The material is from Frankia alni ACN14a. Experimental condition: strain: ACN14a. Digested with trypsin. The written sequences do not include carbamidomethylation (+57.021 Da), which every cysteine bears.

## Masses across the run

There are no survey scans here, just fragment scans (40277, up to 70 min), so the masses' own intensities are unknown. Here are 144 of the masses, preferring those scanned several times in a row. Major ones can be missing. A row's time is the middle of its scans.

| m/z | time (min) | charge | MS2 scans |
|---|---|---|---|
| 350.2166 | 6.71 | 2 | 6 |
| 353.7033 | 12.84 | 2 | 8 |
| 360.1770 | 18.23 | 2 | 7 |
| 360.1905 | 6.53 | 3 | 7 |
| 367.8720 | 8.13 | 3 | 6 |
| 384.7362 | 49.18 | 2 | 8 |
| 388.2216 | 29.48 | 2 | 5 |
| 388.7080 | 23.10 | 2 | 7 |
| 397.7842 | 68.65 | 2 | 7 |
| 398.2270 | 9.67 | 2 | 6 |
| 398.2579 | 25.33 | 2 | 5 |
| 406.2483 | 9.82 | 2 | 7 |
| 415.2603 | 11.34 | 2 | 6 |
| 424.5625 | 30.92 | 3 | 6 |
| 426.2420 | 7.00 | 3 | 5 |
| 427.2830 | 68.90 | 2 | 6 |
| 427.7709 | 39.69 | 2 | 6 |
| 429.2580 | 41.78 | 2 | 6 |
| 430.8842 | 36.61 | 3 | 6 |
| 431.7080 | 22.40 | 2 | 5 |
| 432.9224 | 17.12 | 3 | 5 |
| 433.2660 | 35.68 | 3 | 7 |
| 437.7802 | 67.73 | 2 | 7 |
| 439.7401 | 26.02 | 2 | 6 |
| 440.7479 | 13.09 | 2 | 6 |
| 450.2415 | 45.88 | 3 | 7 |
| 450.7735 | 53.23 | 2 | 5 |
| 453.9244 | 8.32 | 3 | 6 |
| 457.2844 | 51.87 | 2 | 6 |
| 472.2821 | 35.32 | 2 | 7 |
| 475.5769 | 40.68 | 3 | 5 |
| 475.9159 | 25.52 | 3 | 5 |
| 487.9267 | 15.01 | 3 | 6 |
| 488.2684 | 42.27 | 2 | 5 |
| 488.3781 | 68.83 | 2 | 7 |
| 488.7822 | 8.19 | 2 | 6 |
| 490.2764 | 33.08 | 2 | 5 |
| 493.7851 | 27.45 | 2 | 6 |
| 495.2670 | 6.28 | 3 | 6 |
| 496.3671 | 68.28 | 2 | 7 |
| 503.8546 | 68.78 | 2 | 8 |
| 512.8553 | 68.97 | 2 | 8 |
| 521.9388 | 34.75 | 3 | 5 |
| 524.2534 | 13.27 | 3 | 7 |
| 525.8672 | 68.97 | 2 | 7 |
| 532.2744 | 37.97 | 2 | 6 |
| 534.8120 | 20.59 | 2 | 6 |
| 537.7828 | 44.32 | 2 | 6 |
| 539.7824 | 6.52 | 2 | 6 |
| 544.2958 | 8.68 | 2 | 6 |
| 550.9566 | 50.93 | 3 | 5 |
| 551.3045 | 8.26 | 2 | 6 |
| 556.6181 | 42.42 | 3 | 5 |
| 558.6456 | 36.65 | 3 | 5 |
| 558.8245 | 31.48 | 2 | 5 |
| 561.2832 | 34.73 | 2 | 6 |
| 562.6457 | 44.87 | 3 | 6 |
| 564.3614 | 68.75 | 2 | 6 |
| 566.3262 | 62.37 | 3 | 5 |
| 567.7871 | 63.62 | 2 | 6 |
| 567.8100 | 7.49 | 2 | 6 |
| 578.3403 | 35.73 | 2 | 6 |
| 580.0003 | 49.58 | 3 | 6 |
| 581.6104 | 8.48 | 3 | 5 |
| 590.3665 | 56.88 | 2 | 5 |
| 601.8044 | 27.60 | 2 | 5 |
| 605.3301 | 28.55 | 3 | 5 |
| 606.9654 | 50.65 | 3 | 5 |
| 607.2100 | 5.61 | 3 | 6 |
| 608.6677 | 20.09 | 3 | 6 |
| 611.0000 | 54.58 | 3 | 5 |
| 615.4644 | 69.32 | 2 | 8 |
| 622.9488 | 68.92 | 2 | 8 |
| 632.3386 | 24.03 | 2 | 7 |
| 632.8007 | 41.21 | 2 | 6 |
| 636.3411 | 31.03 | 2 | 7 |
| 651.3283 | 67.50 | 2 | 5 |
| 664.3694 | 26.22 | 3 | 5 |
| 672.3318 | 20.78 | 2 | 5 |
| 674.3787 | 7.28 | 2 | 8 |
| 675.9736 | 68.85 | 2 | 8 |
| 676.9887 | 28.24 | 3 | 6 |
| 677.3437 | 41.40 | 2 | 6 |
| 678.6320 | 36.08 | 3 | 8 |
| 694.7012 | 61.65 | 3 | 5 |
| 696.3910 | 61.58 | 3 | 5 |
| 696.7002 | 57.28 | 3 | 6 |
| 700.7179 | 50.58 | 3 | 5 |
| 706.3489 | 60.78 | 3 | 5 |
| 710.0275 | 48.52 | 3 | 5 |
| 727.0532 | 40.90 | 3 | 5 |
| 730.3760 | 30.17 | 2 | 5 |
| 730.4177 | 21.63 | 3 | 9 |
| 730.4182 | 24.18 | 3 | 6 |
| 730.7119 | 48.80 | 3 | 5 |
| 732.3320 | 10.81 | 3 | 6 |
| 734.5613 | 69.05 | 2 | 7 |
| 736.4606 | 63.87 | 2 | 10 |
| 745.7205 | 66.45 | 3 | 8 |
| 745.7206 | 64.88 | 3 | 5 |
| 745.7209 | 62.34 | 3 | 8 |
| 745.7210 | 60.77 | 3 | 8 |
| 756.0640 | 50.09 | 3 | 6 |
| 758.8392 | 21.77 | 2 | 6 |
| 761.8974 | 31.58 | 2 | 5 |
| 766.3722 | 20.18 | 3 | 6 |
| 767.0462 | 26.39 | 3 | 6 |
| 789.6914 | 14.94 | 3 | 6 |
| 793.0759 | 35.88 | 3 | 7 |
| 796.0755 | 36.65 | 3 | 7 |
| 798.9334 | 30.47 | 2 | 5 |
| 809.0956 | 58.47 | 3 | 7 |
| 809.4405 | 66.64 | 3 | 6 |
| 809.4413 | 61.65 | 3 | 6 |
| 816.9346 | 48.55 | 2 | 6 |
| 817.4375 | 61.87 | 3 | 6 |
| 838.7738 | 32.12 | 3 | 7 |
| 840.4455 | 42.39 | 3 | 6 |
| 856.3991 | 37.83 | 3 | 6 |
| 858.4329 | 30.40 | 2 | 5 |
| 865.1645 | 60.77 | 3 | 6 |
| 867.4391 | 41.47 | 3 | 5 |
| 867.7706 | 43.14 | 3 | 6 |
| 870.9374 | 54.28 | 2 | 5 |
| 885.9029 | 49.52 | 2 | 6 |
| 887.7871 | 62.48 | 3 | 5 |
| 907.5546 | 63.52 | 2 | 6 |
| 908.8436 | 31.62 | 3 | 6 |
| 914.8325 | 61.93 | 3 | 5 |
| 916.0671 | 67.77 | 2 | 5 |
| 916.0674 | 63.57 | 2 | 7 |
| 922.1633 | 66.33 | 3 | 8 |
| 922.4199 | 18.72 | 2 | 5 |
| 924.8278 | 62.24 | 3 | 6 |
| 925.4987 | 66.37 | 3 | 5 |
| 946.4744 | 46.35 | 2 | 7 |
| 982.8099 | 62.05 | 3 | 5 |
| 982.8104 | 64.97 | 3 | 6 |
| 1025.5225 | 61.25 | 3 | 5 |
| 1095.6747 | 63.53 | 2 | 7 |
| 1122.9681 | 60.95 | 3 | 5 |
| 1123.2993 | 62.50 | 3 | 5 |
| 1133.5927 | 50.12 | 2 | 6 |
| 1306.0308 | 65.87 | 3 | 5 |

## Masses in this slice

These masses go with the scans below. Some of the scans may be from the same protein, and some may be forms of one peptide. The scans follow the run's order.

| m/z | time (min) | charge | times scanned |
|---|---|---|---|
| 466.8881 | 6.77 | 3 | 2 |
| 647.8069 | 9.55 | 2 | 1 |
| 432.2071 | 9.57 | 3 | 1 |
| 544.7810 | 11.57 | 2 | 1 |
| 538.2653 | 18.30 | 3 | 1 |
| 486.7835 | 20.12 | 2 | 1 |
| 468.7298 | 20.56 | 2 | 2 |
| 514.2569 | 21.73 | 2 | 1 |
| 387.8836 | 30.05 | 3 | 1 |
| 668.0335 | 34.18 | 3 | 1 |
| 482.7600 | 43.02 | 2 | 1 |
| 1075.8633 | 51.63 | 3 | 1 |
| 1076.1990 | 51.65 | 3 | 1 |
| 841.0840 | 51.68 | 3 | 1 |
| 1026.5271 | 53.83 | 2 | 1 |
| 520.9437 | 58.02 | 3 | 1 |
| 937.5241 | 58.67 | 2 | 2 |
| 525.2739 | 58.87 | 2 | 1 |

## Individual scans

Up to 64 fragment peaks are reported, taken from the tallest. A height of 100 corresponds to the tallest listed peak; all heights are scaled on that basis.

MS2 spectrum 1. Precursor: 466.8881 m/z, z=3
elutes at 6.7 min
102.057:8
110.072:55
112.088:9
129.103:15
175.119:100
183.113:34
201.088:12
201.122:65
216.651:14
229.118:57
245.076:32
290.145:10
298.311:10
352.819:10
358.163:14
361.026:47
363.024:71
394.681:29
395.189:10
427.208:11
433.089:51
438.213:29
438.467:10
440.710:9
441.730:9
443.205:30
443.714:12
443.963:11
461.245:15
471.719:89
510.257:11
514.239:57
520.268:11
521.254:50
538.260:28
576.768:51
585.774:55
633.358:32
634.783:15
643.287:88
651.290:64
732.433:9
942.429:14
Plausible peptides:
1. LDEVGPHHSHDR [almost certain, 99%]
From: Metal-binding protein (FRAAL5807, Q0RDM8)
Labelled peaks: {"imm H": 110.072, "imm R-NH3": 112.088, "y1": 175.119, "a2": 201.122, "b2": 229.118, "internal DE": 245.076, "y2": 290.145, "b3": 358.163, "y6^2": 394.681, "y3": 427.208, "y7^2": 443.205, "y8^2": 471.719, "y4": 514.239, "y9^2": 521.254, "y10-H2O^2": 576.768, "y10^2": 585.774, "y11-NH3^2": 634.783, "y11^2": 643.287, "y5": 651.290, "y8": 942.429}

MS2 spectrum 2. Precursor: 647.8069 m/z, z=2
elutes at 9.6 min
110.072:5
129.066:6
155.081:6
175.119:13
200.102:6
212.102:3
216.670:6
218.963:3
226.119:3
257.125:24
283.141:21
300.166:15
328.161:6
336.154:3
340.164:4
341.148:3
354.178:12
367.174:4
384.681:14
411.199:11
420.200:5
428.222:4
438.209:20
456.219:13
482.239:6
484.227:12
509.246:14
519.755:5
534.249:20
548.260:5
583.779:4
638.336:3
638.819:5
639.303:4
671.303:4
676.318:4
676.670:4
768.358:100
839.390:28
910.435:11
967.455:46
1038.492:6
Plausible peptides:
1. AGAGAGAAPHGGGGMR [almost certain, 99%]
From: acetyl-CoA carboxytransferase (FRAAL1154, Q0RRK2)
Labelled peaks: {"imm H": 110.072, "b2": 129.066, "y1": 175.119, "b3": 200.102, "b4": 257.125, "a5": 300.166, "b5": 328.161, "b6-H2O": 367.174, "y8^2": 384.681, "y4": 420.200, "a7": 428.222, "b12^2": 438.209, "b7": 456.219, "y11^2": 484.227, "b8-H2O": 509.246, "y12^2": 519.755, "y6": 534.249, "y13^2": 548.260, "y14^2": 583.779, "prec-NH3^2": 639.303, "y7": 671.303, "y8": 768.358, "y9": 839.390, "y10": 910.435, "y11": 967.455, "y12": 1038.492}

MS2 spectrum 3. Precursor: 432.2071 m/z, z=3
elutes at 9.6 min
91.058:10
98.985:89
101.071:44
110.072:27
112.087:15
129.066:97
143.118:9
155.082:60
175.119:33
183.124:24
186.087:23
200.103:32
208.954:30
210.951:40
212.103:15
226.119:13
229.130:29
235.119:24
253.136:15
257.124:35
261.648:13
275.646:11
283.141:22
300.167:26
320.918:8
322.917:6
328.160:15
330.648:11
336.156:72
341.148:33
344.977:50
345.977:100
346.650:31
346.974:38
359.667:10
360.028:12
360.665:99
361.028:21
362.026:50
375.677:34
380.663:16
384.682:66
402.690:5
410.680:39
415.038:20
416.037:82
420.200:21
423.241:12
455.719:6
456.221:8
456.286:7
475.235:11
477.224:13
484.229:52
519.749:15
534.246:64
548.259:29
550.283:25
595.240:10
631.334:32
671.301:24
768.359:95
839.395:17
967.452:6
Same neutral mass as scan 2, in a different charge state and at about the same time. The peaks in common include scan 2's y7, y8, y8^2, y9, y11, y11^2, y12^2 and y13^2.
Plausible peptides:
1. AGAGAGAAPHGGGGMR [almost certain, 99%]
From: acetyl-CoA carboxytransferase (FRAAL1154, Q0RRK2)
Labelled peaks: {"a2": 101.071, "imm H": 110.072, "imm R-NH3": 112.087, "b2": 129.066, "y1": 175.119, "internal GAG": 186.087, "b3": 200.103, "a4": 229.130, "b4": 257.124, "a5": 300.167, "b5": 328.160, "y7^2": 336.156, "y8^2": 384.682, "y4": 420.200, "y10^2": 455.719, "b7": 456.221, "y5": 477.224, "y11^2": 484.229, "y12^2": 519.749, "y6": 534.246, "y13^2": 548.259, "y7": 671.301, "y8": 768.359, "y9": 839.395, "y11": 967.452}

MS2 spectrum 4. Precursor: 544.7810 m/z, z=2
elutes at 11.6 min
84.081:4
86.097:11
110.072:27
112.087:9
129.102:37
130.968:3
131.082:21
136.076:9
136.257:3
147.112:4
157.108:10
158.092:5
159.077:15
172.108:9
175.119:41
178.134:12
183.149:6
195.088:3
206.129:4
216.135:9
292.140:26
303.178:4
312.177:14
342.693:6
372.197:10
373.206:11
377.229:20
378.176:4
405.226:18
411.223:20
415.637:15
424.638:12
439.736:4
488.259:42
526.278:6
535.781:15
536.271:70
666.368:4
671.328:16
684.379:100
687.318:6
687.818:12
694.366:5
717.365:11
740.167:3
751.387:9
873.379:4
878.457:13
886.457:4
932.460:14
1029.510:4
Plausible peptides:
1. RGSAPGPAGYR [almost certain, 99%]
From: acetyl-CoA carboxytransferase (FRAAL1154, Q0RRK2)
Labelled peaks: {"imm R-NH3": 112.087, "imm Y": 136.076, "y1-H2O": 157.108, "y1-NH3": 158.092, "y1": 175.119, "b4": 372.197, "y3-NH3": 378.176, "b6": 526.278, "prec-H2O^2": 535.781, "prec-NH3^2": 536.271, "a8": 666.368, "b8": 694.366, "y7": 717.365, "b9": 751.387, "y10": 932.460}
Probable second peptide in the scan: LPGHPVGQQR (2+, m/z 544.80): y2 303.178, b4 405.226, y4 488.259, y6 684.379, y8 878.457

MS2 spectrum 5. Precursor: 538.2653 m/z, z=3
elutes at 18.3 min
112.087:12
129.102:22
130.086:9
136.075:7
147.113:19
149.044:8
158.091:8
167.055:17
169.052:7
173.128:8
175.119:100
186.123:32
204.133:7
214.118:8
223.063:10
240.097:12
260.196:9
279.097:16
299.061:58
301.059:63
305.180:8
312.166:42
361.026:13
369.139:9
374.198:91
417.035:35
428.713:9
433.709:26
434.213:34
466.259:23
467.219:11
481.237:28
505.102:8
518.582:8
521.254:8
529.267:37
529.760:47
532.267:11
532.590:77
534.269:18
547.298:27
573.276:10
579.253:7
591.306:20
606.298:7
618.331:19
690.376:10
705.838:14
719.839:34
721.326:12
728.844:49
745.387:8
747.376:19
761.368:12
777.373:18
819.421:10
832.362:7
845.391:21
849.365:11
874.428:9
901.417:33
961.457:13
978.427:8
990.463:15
Plausible peptides:
1. RGGYLAEQDRYER [almost certain, 99%]
From: FMNH2-utilizing oxygenase (FRAAL4884, Q0RG64)
Labelled peaks: {"imm R-NH3": 112.087, "imm Y": 136.075, "y1-NH3": 158.091, "y1": 175.119, "y4^2": 312.166, "y6^2": 433.709, "b4": 434.213, "y3": 467.219, "prec-H2O^3": 532.267, "prec-NH3^3": 532.590, "b5": 547.298, "y4-NH3": 606.298, "b6": 618.331, "b12^2": 719.839, "y5-NH3": 721.326, "y12^2": 728.844, "b7": 747.376, "y7-NH3": 978.427, "b9": 990.463}

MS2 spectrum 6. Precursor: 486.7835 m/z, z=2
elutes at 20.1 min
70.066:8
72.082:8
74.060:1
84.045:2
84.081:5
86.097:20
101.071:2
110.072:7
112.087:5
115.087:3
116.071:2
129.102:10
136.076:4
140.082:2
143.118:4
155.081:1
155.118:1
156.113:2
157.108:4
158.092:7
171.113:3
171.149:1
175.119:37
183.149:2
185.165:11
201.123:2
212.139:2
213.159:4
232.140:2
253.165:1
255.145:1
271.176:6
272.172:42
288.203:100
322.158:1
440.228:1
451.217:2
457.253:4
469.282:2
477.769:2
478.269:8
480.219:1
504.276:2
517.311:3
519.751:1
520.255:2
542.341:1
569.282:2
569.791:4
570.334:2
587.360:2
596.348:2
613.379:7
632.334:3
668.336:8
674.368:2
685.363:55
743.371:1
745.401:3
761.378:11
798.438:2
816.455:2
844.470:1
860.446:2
Plausible peptides:
1. RGTAAIDLR [almost certain, 99%]
From: Purine nucleoside phosphorylase (FRAAL2201, Q0RNN6)
Labelled peaks: {"imm T": 74.060, "imm L/I": 86.097, "imm R-NH3": 112.087, "y1-H2O": 157.108, "y1-NH3": 158.092, "y1": 175.119, "y2-NH3": 271.176, "y2": 288.203, "b5-NH3": 440.228, "b5": 457.253, "prec-NH3^2": 478.269, "a6": 542.341, "b6": 570.334, "y5": 587.360, "b7-NH3": 668.336, "b7": 685.363, "b8": 798.438, "y8": 816.455}
Probable second peptide in the scan: IVEDTAVAR (2+, m/z 487.27): b2 213.159, y5 517.311, y6 632.334, y7 761.378, y8 860.446

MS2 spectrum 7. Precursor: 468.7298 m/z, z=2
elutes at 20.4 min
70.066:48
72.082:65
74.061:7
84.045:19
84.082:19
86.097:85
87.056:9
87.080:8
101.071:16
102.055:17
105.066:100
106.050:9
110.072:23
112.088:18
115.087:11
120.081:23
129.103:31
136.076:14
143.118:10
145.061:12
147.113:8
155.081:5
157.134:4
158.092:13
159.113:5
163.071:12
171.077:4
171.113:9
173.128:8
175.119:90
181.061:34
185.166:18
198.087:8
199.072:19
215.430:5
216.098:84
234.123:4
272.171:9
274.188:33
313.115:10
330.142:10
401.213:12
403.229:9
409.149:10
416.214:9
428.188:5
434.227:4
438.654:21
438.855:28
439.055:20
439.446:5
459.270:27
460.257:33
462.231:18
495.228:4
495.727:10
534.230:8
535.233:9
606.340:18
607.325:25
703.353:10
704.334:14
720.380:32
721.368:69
Plausible peptides: none found

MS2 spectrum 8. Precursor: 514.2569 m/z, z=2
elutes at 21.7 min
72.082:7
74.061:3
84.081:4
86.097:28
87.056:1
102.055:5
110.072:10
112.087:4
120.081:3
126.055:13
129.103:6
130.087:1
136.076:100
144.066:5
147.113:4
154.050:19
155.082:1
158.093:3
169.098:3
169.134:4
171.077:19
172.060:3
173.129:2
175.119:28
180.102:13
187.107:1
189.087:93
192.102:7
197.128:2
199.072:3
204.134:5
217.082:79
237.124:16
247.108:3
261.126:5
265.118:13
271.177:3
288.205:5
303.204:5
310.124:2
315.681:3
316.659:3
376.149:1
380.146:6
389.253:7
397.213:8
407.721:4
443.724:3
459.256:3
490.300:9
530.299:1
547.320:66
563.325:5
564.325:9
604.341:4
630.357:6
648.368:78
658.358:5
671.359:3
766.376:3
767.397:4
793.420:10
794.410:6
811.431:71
Plausible peptides:
1. SEYTGTTLR [almost certain, 99%]
From: FMNH2-utilizing oxygenase (FRAAL4884, Q0RG64)
Labelled peaks: {"imm T": 74.061, "imm L/I": 86.097, "imm E": 102.055, "imm R-NH3": 112.087, "imm Y": 136.076, "y1-NH3": 158.093, "y1": 175.119, "a2": 189.087, "b2-H2O": 199.072, "b2": 217.082, "internal YT-CO": 237.124, "internal YT-H2O": 247.108, "internal YT": 265.118, "y2-NH3": 271.177, "y2": 288.205, "y6-H2O^2": 315.681, "b3": 380.146, "y3": 389.253, "y7-H2O^2": 397.213, "y4": 490.300, "y5-NH3": 530.299, "y5": 547.320, "y6-H2O": 630.357, "y6": 648.368, "y7-H2O": 793.420, "y7-NH3": 794.410, "y7": 811.431}

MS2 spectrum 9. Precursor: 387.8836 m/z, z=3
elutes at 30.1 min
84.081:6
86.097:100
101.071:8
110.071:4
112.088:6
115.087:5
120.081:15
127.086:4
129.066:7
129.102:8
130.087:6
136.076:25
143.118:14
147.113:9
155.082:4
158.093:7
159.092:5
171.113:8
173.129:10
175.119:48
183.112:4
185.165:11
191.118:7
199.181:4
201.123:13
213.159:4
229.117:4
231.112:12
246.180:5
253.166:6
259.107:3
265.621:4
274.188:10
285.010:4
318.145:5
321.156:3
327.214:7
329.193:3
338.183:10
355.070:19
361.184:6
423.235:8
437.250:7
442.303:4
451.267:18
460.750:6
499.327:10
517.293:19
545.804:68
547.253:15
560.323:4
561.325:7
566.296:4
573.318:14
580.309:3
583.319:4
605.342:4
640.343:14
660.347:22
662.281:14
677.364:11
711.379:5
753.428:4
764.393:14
Plausible peptides:
1. AGLRPTDLYR [almost certain, 99%]
From: acetyl-CoA carboxytransferase (FRAAL1154, Q0RRK2)
Labelled peaks: {"imm L/I": 86.097, "a2": 101.071, "imm R-NH3": 112.088, "b2": 129.066, "imm Y": 136.076, "internal GL-CO": 143.118, "y1-NH3": 158.093, "internal GL": 171.113, "y1": 175.119, "b4-NH3^2": 191.118, "internal DL-CO": 201.123, "internal DL": 229.117, "y2-NH3": 321.156, "internal GLR": 327.214, "y2": 338.183, "y3": 451.267, "y7^2": 460.750, "y8^2": 517.293, "y9^2": 545.804, "y4": 566.296, "b7": 711.379, "y6": 764.393}

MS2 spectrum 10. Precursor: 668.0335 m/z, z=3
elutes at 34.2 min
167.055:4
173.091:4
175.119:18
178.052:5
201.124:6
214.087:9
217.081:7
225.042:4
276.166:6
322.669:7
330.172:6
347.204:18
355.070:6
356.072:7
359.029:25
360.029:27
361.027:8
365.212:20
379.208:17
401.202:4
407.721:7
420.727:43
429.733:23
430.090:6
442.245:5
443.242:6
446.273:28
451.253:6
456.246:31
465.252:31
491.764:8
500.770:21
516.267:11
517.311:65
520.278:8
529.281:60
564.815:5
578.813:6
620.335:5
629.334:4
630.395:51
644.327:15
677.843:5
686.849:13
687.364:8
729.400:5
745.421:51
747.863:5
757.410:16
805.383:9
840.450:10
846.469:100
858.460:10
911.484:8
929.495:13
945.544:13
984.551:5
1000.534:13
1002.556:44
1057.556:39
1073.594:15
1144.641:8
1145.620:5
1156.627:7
Plausible peptides:
1. AGIHHQLTAAGVTDIAVATR [almost certain, 99%]
From: Purine nucleoside phosphorylase (FRAAL2201, Q0RNN6)
Labelled peaks: {"internal TA": 173.091, "y1": 175.119, "internal VT": 201.124, "internal TD": 217.081, "y2": 276.166, "b6^2": 322.669, "y3": 347.204, "b4": 379.208, "internal TDIA": 401.202, "b8-H2O^2": 420.727, "b8^2": 429.733, "y4": 446.273, "b9-H2O^2": 456.246, "b9^2": 465.252, "b10-H2O^2": 491.764, "b10^2": 500.770, "b5": 516.267, "y5": 517.311, "b11-H2O^2": 520.278, "b11^2": 529.281, "b12^2": 578.813, "b13-H2O^2": 620.335, "b13^2": 629.334, "y6": 630.395, "b6": 644.327, "b14-H2O^2": 677.843, "b14^2": 686.849, "y7": 745.421, "b7": 757.410, "b8-H2O": 840.450, "y8": 846.469, "b8": 858.460, "b9-H2O": 911.484, "b9": 929.495, "y9": 945.544, "y10-H2O": 984.551, "b10": 1000.534, "y10": 1002.556, "b11": 1057.556, "y11": 1073.594, "y12": 1144.641, "b12": 1156.627}

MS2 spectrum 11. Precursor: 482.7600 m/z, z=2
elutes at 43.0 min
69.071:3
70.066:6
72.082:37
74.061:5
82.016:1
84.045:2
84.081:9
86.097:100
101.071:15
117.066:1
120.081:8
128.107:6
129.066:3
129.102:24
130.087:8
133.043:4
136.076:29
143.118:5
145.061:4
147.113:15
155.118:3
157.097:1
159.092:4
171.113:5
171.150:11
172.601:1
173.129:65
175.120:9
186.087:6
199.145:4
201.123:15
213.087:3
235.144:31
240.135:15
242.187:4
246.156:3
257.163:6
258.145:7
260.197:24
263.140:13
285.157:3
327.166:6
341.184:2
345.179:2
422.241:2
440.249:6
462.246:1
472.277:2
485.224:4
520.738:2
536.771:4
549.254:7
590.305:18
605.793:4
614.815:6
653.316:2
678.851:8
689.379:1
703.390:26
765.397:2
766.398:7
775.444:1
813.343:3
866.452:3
Plausible peptides: no peptide assigned

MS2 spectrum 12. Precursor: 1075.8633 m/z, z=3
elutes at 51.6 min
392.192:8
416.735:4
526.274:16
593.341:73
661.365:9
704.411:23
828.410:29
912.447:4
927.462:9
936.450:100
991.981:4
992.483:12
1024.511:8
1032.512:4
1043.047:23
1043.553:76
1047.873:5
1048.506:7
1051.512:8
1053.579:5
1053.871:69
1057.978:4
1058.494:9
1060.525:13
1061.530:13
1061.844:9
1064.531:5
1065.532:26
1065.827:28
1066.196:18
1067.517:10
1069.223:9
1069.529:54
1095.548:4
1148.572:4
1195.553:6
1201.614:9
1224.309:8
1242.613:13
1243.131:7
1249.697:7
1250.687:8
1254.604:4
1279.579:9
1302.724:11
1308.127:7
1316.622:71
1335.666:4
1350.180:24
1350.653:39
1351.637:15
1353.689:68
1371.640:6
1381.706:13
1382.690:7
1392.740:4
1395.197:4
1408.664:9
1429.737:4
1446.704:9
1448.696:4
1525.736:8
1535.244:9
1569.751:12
Plausible peptides:
1. SPQGRPVIFQAGDSEAGREFAASSADAIFSR via the M+1 peak [highly likely, 90%]
From: FMNH2-utilizing oxygenase (FRAAL4884, Q0RG64)
Labelled peaks: {"y3-NH3": 392.192, "b5": 526.274, "y5": 593.341, "y16^2": 828.410, "b18^2": 927.462, "y18^2": 936.450, "b19^2": 991.981, "b19^2 13C": 992.483, "y10": 1024.511, "y21^2": 1057.978, "b20^2": 1065.532, "prec-H2O^3": 1069.529, "y11": 1095.548, "y23^2": 1195.553, "y12": 1242.613, "b26-NH3^2": 1308.127, "b26^2": 1316.622, "b13-H2O": 1335.666, "y26^2": 1350.180, "b13": 1353.689, "y13": 1371.640, "b28^2": 1408.664, "b30^2": 1525.736, "b15": 1569.751}

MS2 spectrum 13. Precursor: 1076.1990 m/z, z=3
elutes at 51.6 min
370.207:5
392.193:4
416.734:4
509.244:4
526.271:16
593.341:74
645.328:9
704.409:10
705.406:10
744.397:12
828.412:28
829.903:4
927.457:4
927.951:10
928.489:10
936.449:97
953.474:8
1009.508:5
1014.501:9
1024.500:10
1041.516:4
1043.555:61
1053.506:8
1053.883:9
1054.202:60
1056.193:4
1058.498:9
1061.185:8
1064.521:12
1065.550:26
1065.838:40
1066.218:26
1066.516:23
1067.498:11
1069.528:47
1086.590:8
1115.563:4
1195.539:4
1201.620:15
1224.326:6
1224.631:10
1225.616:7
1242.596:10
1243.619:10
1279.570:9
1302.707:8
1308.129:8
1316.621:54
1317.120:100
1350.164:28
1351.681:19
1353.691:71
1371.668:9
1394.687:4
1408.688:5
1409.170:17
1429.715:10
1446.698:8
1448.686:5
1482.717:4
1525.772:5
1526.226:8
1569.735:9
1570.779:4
Plausible peptides:
1. SPQGRPVIFQAGDSEAGREFAASSADAIFSR via the M+2 peak [highly likely, 90%]
From: FMNH2-utilizing oxygenase (FRAAL4884, Q0RG64)
Labelled peaks: {"y3-NH3": 392.193, "b5-NH3": 509.244, "b5": 526.271, "y5": 593.341, "y16^2": 828.412, "b18^2": 927.457, "y18-NH3^2": 927.951, "y18^2": 936.449, "y9": 953.474, "y10": 1024.500, "prec-H2O^3": 1069.528, "y23^2": 1195.539, "y12": 1242.596, "b26-NH3^2": 1308.129, "b26^2": 1316.621, "b26^2 13C": 1317.120, "y26^2": 1350.164, "b13": 1353.691, "y13": 1371.668, "b28^2": 1408.688, "b15": 1569.735}

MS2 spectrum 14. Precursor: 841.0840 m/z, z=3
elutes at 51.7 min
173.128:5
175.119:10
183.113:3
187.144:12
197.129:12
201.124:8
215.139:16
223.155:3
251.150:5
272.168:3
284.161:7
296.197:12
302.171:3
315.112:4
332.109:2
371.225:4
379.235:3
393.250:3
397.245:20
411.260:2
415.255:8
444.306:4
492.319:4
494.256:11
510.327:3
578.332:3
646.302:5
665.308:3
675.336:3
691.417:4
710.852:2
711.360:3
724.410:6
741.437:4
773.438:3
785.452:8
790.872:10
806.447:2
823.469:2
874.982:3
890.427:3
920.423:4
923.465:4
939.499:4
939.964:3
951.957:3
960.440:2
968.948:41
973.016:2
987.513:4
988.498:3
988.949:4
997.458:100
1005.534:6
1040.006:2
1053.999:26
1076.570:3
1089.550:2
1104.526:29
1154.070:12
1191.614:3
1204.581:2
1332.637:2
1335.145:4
Plausible peptides:
1. LTVTIGPCVCAGCYEVPAELRR [almost certain, 99%]
From: Purine nucleoside phosphorylase (FRAAL2201, Q0RNN6)
Labelled peaks: {"internal TV-CO": 173.128, "y1": 175.119, "internal TV-H2O": 183.113, "a2": 187.144, "b2-H2O": 197.129, "internal TV": 201.124, "b2": 215.139, "internal TVT-H2O": 284.161, "b3-H2O": 296.197, "internal TVT": 302.171, "internal GPC": 315.112, "y6^2": 371.225, "b4-H2O": 397.245, "b4": 415.255, "y3": 444.306, "b5-H2O": 510.327, "y11^2": 675.336, "y12^2": 710.852, "y12^2 13C": 711.360, "y6-NH3": 724.410, "y6": 741.437, "y13^2": 790.872, "y15^2": 920.423, "y16-NH3^2": 960.440, "y16^2": 968.948, "y17-NH3^2": 988.949, "y17^2": 997.458, "y18^2": 1053.999, "y19^2": 1104.526, "y20^2": 1154.070, "y21^2": 1204.581, "y11-NH3": 1332.637}

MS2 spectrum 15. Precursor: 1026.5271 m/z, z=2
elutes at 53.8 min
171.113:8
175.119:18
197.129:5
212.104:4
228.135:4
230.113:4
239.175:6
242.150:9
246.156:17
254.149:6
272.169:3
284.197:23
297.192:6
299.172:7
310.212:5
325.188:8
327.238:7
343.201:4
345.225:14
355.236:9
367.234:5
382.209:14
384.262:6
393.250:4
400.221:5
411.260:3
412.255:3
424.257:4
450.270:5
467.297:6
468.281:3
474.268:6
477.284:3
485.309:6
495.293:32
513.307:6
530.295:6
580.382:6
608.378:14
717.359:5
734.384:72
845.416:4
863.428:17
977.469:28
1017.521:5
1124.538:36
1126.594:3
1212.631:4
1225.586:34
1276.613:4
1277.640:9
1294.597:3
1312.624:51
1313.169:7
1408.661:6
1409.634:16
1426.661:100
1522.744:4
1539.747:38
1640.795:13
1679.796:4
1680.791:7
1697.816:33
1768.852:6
Plausible peptides:
1. LGLAGTINSTFNEPYEVAR [almost certain, 99%]
From: FMNH2-utilizing oxygenase (FRAAL4884, Q0RG64)
Labelled peaks: {"b2": 171.113, "y1": 175.119, "internal AGT-H2O": 212.104, "internal IN": 228.135, "internal AGT": 230.113, "internal GLA": 242.150, "y2": 246.156, "b3": 284.197, "internal GLAG": 299.172, "a4": 327.238, "internal LAGT": 343.201, "y3": 345.225, "b4": 355.236, "a5": 384.262, "b5": 412.255, "y4": 474.268, "a6": 485.309, "b6-H2O": 495.293, "b6": 513.307, "b7-H2O": 608.378, "y6-NH3": 717.359, "y6": 734.384, "y7-H2O": 845.416, "y7": 863.428, "y8": 977.469, "prec-H2O^2": 1017.521, "y9": 1124.538, "y10": 1225.586, "y11-H2O": 1294.597, "y11": 1312.624, "y12-H2O": 1408.661, "y12-NH3": 1409.634, "y12": 1426.661, "y13": 1539.747, "y14": 1640.795, "y15-H2O": 1679.796, "y15-NH3": 1680.791, "y15": 1697.816, "y16": 1768.852}

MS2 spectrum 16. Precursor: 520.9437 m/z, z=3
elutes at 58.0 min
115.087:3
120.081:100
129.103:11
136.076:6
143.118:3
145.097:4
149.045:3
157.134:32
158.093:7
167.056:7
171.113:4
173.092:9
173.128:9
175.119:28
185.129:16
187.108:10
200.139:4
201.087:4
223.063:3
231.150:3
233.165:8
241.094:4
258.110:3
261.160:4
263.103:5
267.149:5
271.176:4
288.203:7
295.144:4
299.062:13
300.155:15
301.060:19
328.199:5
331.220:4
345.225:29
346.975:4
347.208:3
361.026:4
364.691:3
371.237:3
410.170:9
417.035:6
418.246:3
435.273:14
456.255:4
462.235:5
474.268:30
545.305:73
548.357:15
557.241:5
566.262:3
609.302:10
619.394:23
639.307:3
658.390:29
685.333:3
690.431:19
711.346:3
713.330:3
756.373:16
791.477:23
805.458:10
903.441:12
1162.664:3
Plausible peptides:
1. AKFDFFFLAEGLR [almost certain, 99%]
From: FMNH2-utilizing oxygenase (FRAAL4884, Q0RG64)
Labelled peaks: {"imm F": 120.081, "internal GL-CO": 143.118, "internal LA-CO": 157.134, "y1-NH3": 158.093, "internal GL": 171.113, "internal AE-CO": 173.092, "y1": 175.119, "internal LA": 185.129, "b2": 200.139, "internal AE": 201.087, "internal FL-CO": 233.165, "internal AEG": 258.110, "internal FL": 261.160, "internal FD": 263.103, "internal FF-CO": 267.149, "y2-NH3": 271.176, "y2": 288.203, "internal FF": 295.144, "internal EGL": 300.155, "y3-NH3": 328.199, "y3": 345.225, "b3": 347.208, "internal FDF": 410.170, "y4-H2O": 456.255, "b4": 462.235, "y4": 474.268, "y5": 545.305, "internal FDFF": 557.241, "b5": 609.302, "y6": 658.390, "b6": 756.373, "y7": 805.458, "b7": 903.441}

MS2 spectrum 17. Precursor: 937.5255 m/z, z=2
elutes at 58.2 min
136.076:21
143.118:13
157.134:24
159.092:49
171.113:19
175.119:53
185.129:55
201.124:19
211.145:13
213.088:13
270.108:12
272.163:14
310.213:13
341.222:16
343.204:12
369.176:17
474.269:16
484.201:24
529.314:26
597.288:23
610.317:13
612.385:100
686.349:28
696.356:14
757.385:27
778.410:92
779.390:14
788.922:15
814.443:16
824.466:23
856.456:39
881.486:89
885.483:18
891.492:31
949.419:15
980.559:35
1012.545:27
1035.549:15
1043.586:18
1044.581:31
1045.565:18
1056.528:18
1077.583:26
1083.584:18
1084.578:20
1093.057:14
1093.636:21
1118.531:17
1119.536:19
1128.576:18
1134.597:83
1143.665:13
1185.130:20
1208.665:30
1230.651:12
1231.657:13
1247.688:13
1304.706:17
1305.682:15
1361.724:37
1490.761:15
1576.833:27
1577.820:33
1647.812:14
Plausible peptides:
1. ALLPDGVDLVGPDPLVGAR [almost certain, 99%]
From: acetyl-CoA carboxytransferase (FRAAL1154, Q0RRK2)
Labelled peaks: {"a2": 157.134, "y1": 175.119, "b2": 185.129, "internal PDG": 270.108, "internal PLV": 310.213, "internal LVGA": 341.222, "internal PDGV": 369.176, "internal PDGVD": 484.201, "internal PDGVDL": 597.288, "y6": 612.385, "y16^2": 788.922, "y8": 824.466, "y9": 881.486, "y10": 980.559, "y11": 1093.636, "y12": 1208.665, "y16": 1576.833}
Probable second peptide in the scan: AFAHTAAYDVAVSSWFAGVVAPDEVAR (3+, m/z 936.46): y4 474.269, y6 686.349, y7 757.385, y8 856.456, y10 1012.545, y11 1083.584, b11 1118.531, y12 1230.651

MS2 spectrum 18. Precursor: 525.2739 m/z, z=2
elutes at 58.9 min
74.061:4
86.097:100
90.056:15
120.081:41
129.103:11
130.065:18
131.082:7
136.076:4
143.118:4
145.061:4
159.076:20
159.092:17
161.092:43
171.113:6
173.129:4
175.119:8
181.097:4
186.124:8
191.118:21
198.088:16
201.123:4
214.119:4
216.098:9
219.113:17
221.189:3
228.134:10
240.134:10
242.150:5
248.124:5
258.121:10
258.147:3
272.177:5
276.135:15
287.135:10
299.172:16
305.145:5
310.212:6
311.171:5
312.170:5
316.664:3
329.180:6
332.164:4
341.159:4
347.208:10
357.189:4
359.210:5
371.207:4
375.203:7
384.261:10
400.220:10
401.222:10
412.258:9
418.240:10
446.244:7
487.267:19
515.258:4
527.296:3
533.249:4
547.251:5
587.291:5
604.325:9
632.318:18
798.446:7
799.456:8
Plausible peptides:
1. FAGVAWLGSAA [almost certain, 99%]
From: Purine nucleoside phosphorylase (FRAAL2201, Q0RNN6)
Labelled peaks: {"imm L/I": 86.097, "y1": 90.056, "imm F": 120.081, "internal SA-CO": 131.082, "internal VA-CO": 143.118, "internal GS": 145.061, "internal SA": 159.076, "imm W": 159.092, "y2": 161.092, "internal VA": 171.113, "a2": 191.118, "b2": 219.113, "internal AGV": 228.134, "internal LGS-H2O": 240.134, "y3": 248.124, "b3-H2O": 258.121, "internal LGS": 258.147, "b3": 276.135, "y4-H2O": 287.135, "internal AGVA": 299.172, "y4": 305.145, "a4": 347.208, "b4-H2O": 357.189, "internal AWL": 371.207, "b4": 375.203, "y5-H2O": 400.220, "b5": 446.244, "a6": 604.325, "b6": 632.318}
Probable second peptide in the scan: TNLAM[+15.9949]LIPTLPGWK (3+, m/z 524.29): b2 216.098, b3 329.180, y4 487.267, b5 547.251, y7 798.446

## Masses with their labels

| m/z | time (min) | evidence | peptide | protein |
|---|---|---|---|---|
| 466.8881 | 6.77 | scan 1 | LDEVGPHHSHDR | Metal-binding protein (Q0RDM8) |
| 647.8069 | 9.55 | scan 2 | AGAGAGAAPHGGGGMR | acetyl-CoA carboxytransferase (Q0RRK2) |
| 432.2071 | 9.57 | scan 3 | AGAGAGAAPHGGGGMR | acetyl-CoA carboxytransferase (Q0RRK2) |
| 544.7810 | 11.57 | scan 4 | RGSAPGPAGYR | acetyl-CoA carboxytransferase (Q0RRK2) |
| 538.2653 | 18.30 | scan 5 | RGGYLAEQDRYER | FMNH2-utilizing oxygenase (Q0RG64) |
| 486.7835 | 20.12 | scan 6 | RGTAAIDLR | Purine nucleoside phosphorylase (Q0RNN6) |
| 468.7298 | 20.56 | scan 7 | unassigned | - |
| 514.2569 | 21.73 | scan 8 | SEYTGTTLR | FMNH2-utilizing oxygenase (Q0RG64) |
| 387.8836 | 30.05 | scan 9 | AGLRPTDLYR | acetyl-CoA carboxytransferase (Q0RRK2) |
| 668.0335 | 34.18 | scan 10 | AGIHHQLTAAGVTDIAVATR | Purine nucleoside phosphorylase (Q0RNN6) |
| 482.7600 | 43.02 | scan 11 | unassigned | - |
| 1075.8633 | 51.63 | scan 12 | SPQGRPVIFQAGDSEAGREFAASSADAIFSR via the M+1 peak | FMNH2-utilizing oxygenase (Q0RG64) |
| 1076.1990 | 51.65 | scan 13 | SPQGRPVIFQAGDSEAGREFAASSADAIFSR via the M+2 peak | FMNH2-utilizing oxygenase (Q0RG64) |
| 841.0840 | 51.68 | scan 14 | LTVTIGPCVCAGCYEVPAELRR | Purine nucleoside phosphorylase (Q0RNN6) |
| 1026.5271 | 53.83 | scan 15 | LGLAGTINSTFNEPYEVAR | FMNH2-utilizing oxygenase (Q0RG64) |
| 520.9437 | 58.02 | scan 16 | AKFDFFFLAEGLR | FMNH2-utilizing oxygenase (Q0RG64) |
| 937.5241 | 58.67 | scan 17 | ALLPDGVDLVGPDPLVGAR | acetyl-CoA carboxytransferase (Q0RRK2) |
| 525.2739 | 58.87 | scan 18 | FAGVAWLGSAA | Purine nucleoside phosphorylase (Q0RNN6) |

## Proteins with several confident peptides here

- Scans 2, 3, 4, 9 and 17: 4 peptides of acetyl-CoA carboxytransferase (FRAAL1154, Q0RRK2). These scans cover residues 260-278, 307-322, 332-342 and 449-458 of its 509 residues.
- Scans 5, 8, 12, 13, 15 and 16: 5 peptides of FMNH2-utilizing oxygenase (FRAAL4884, Q0RG64). These scans cover residues 47-59, 92-110, 141-153, 209-239 and 431-439 of its 448 residues.
- Scans 6, 10, 14 and 18: 4 peptides of Purine nucleoside phosphorylase (FRAAL2201, Q0RNN6). These scans cover residues 133-154, 169-197 and 217-227 of its 227 residues.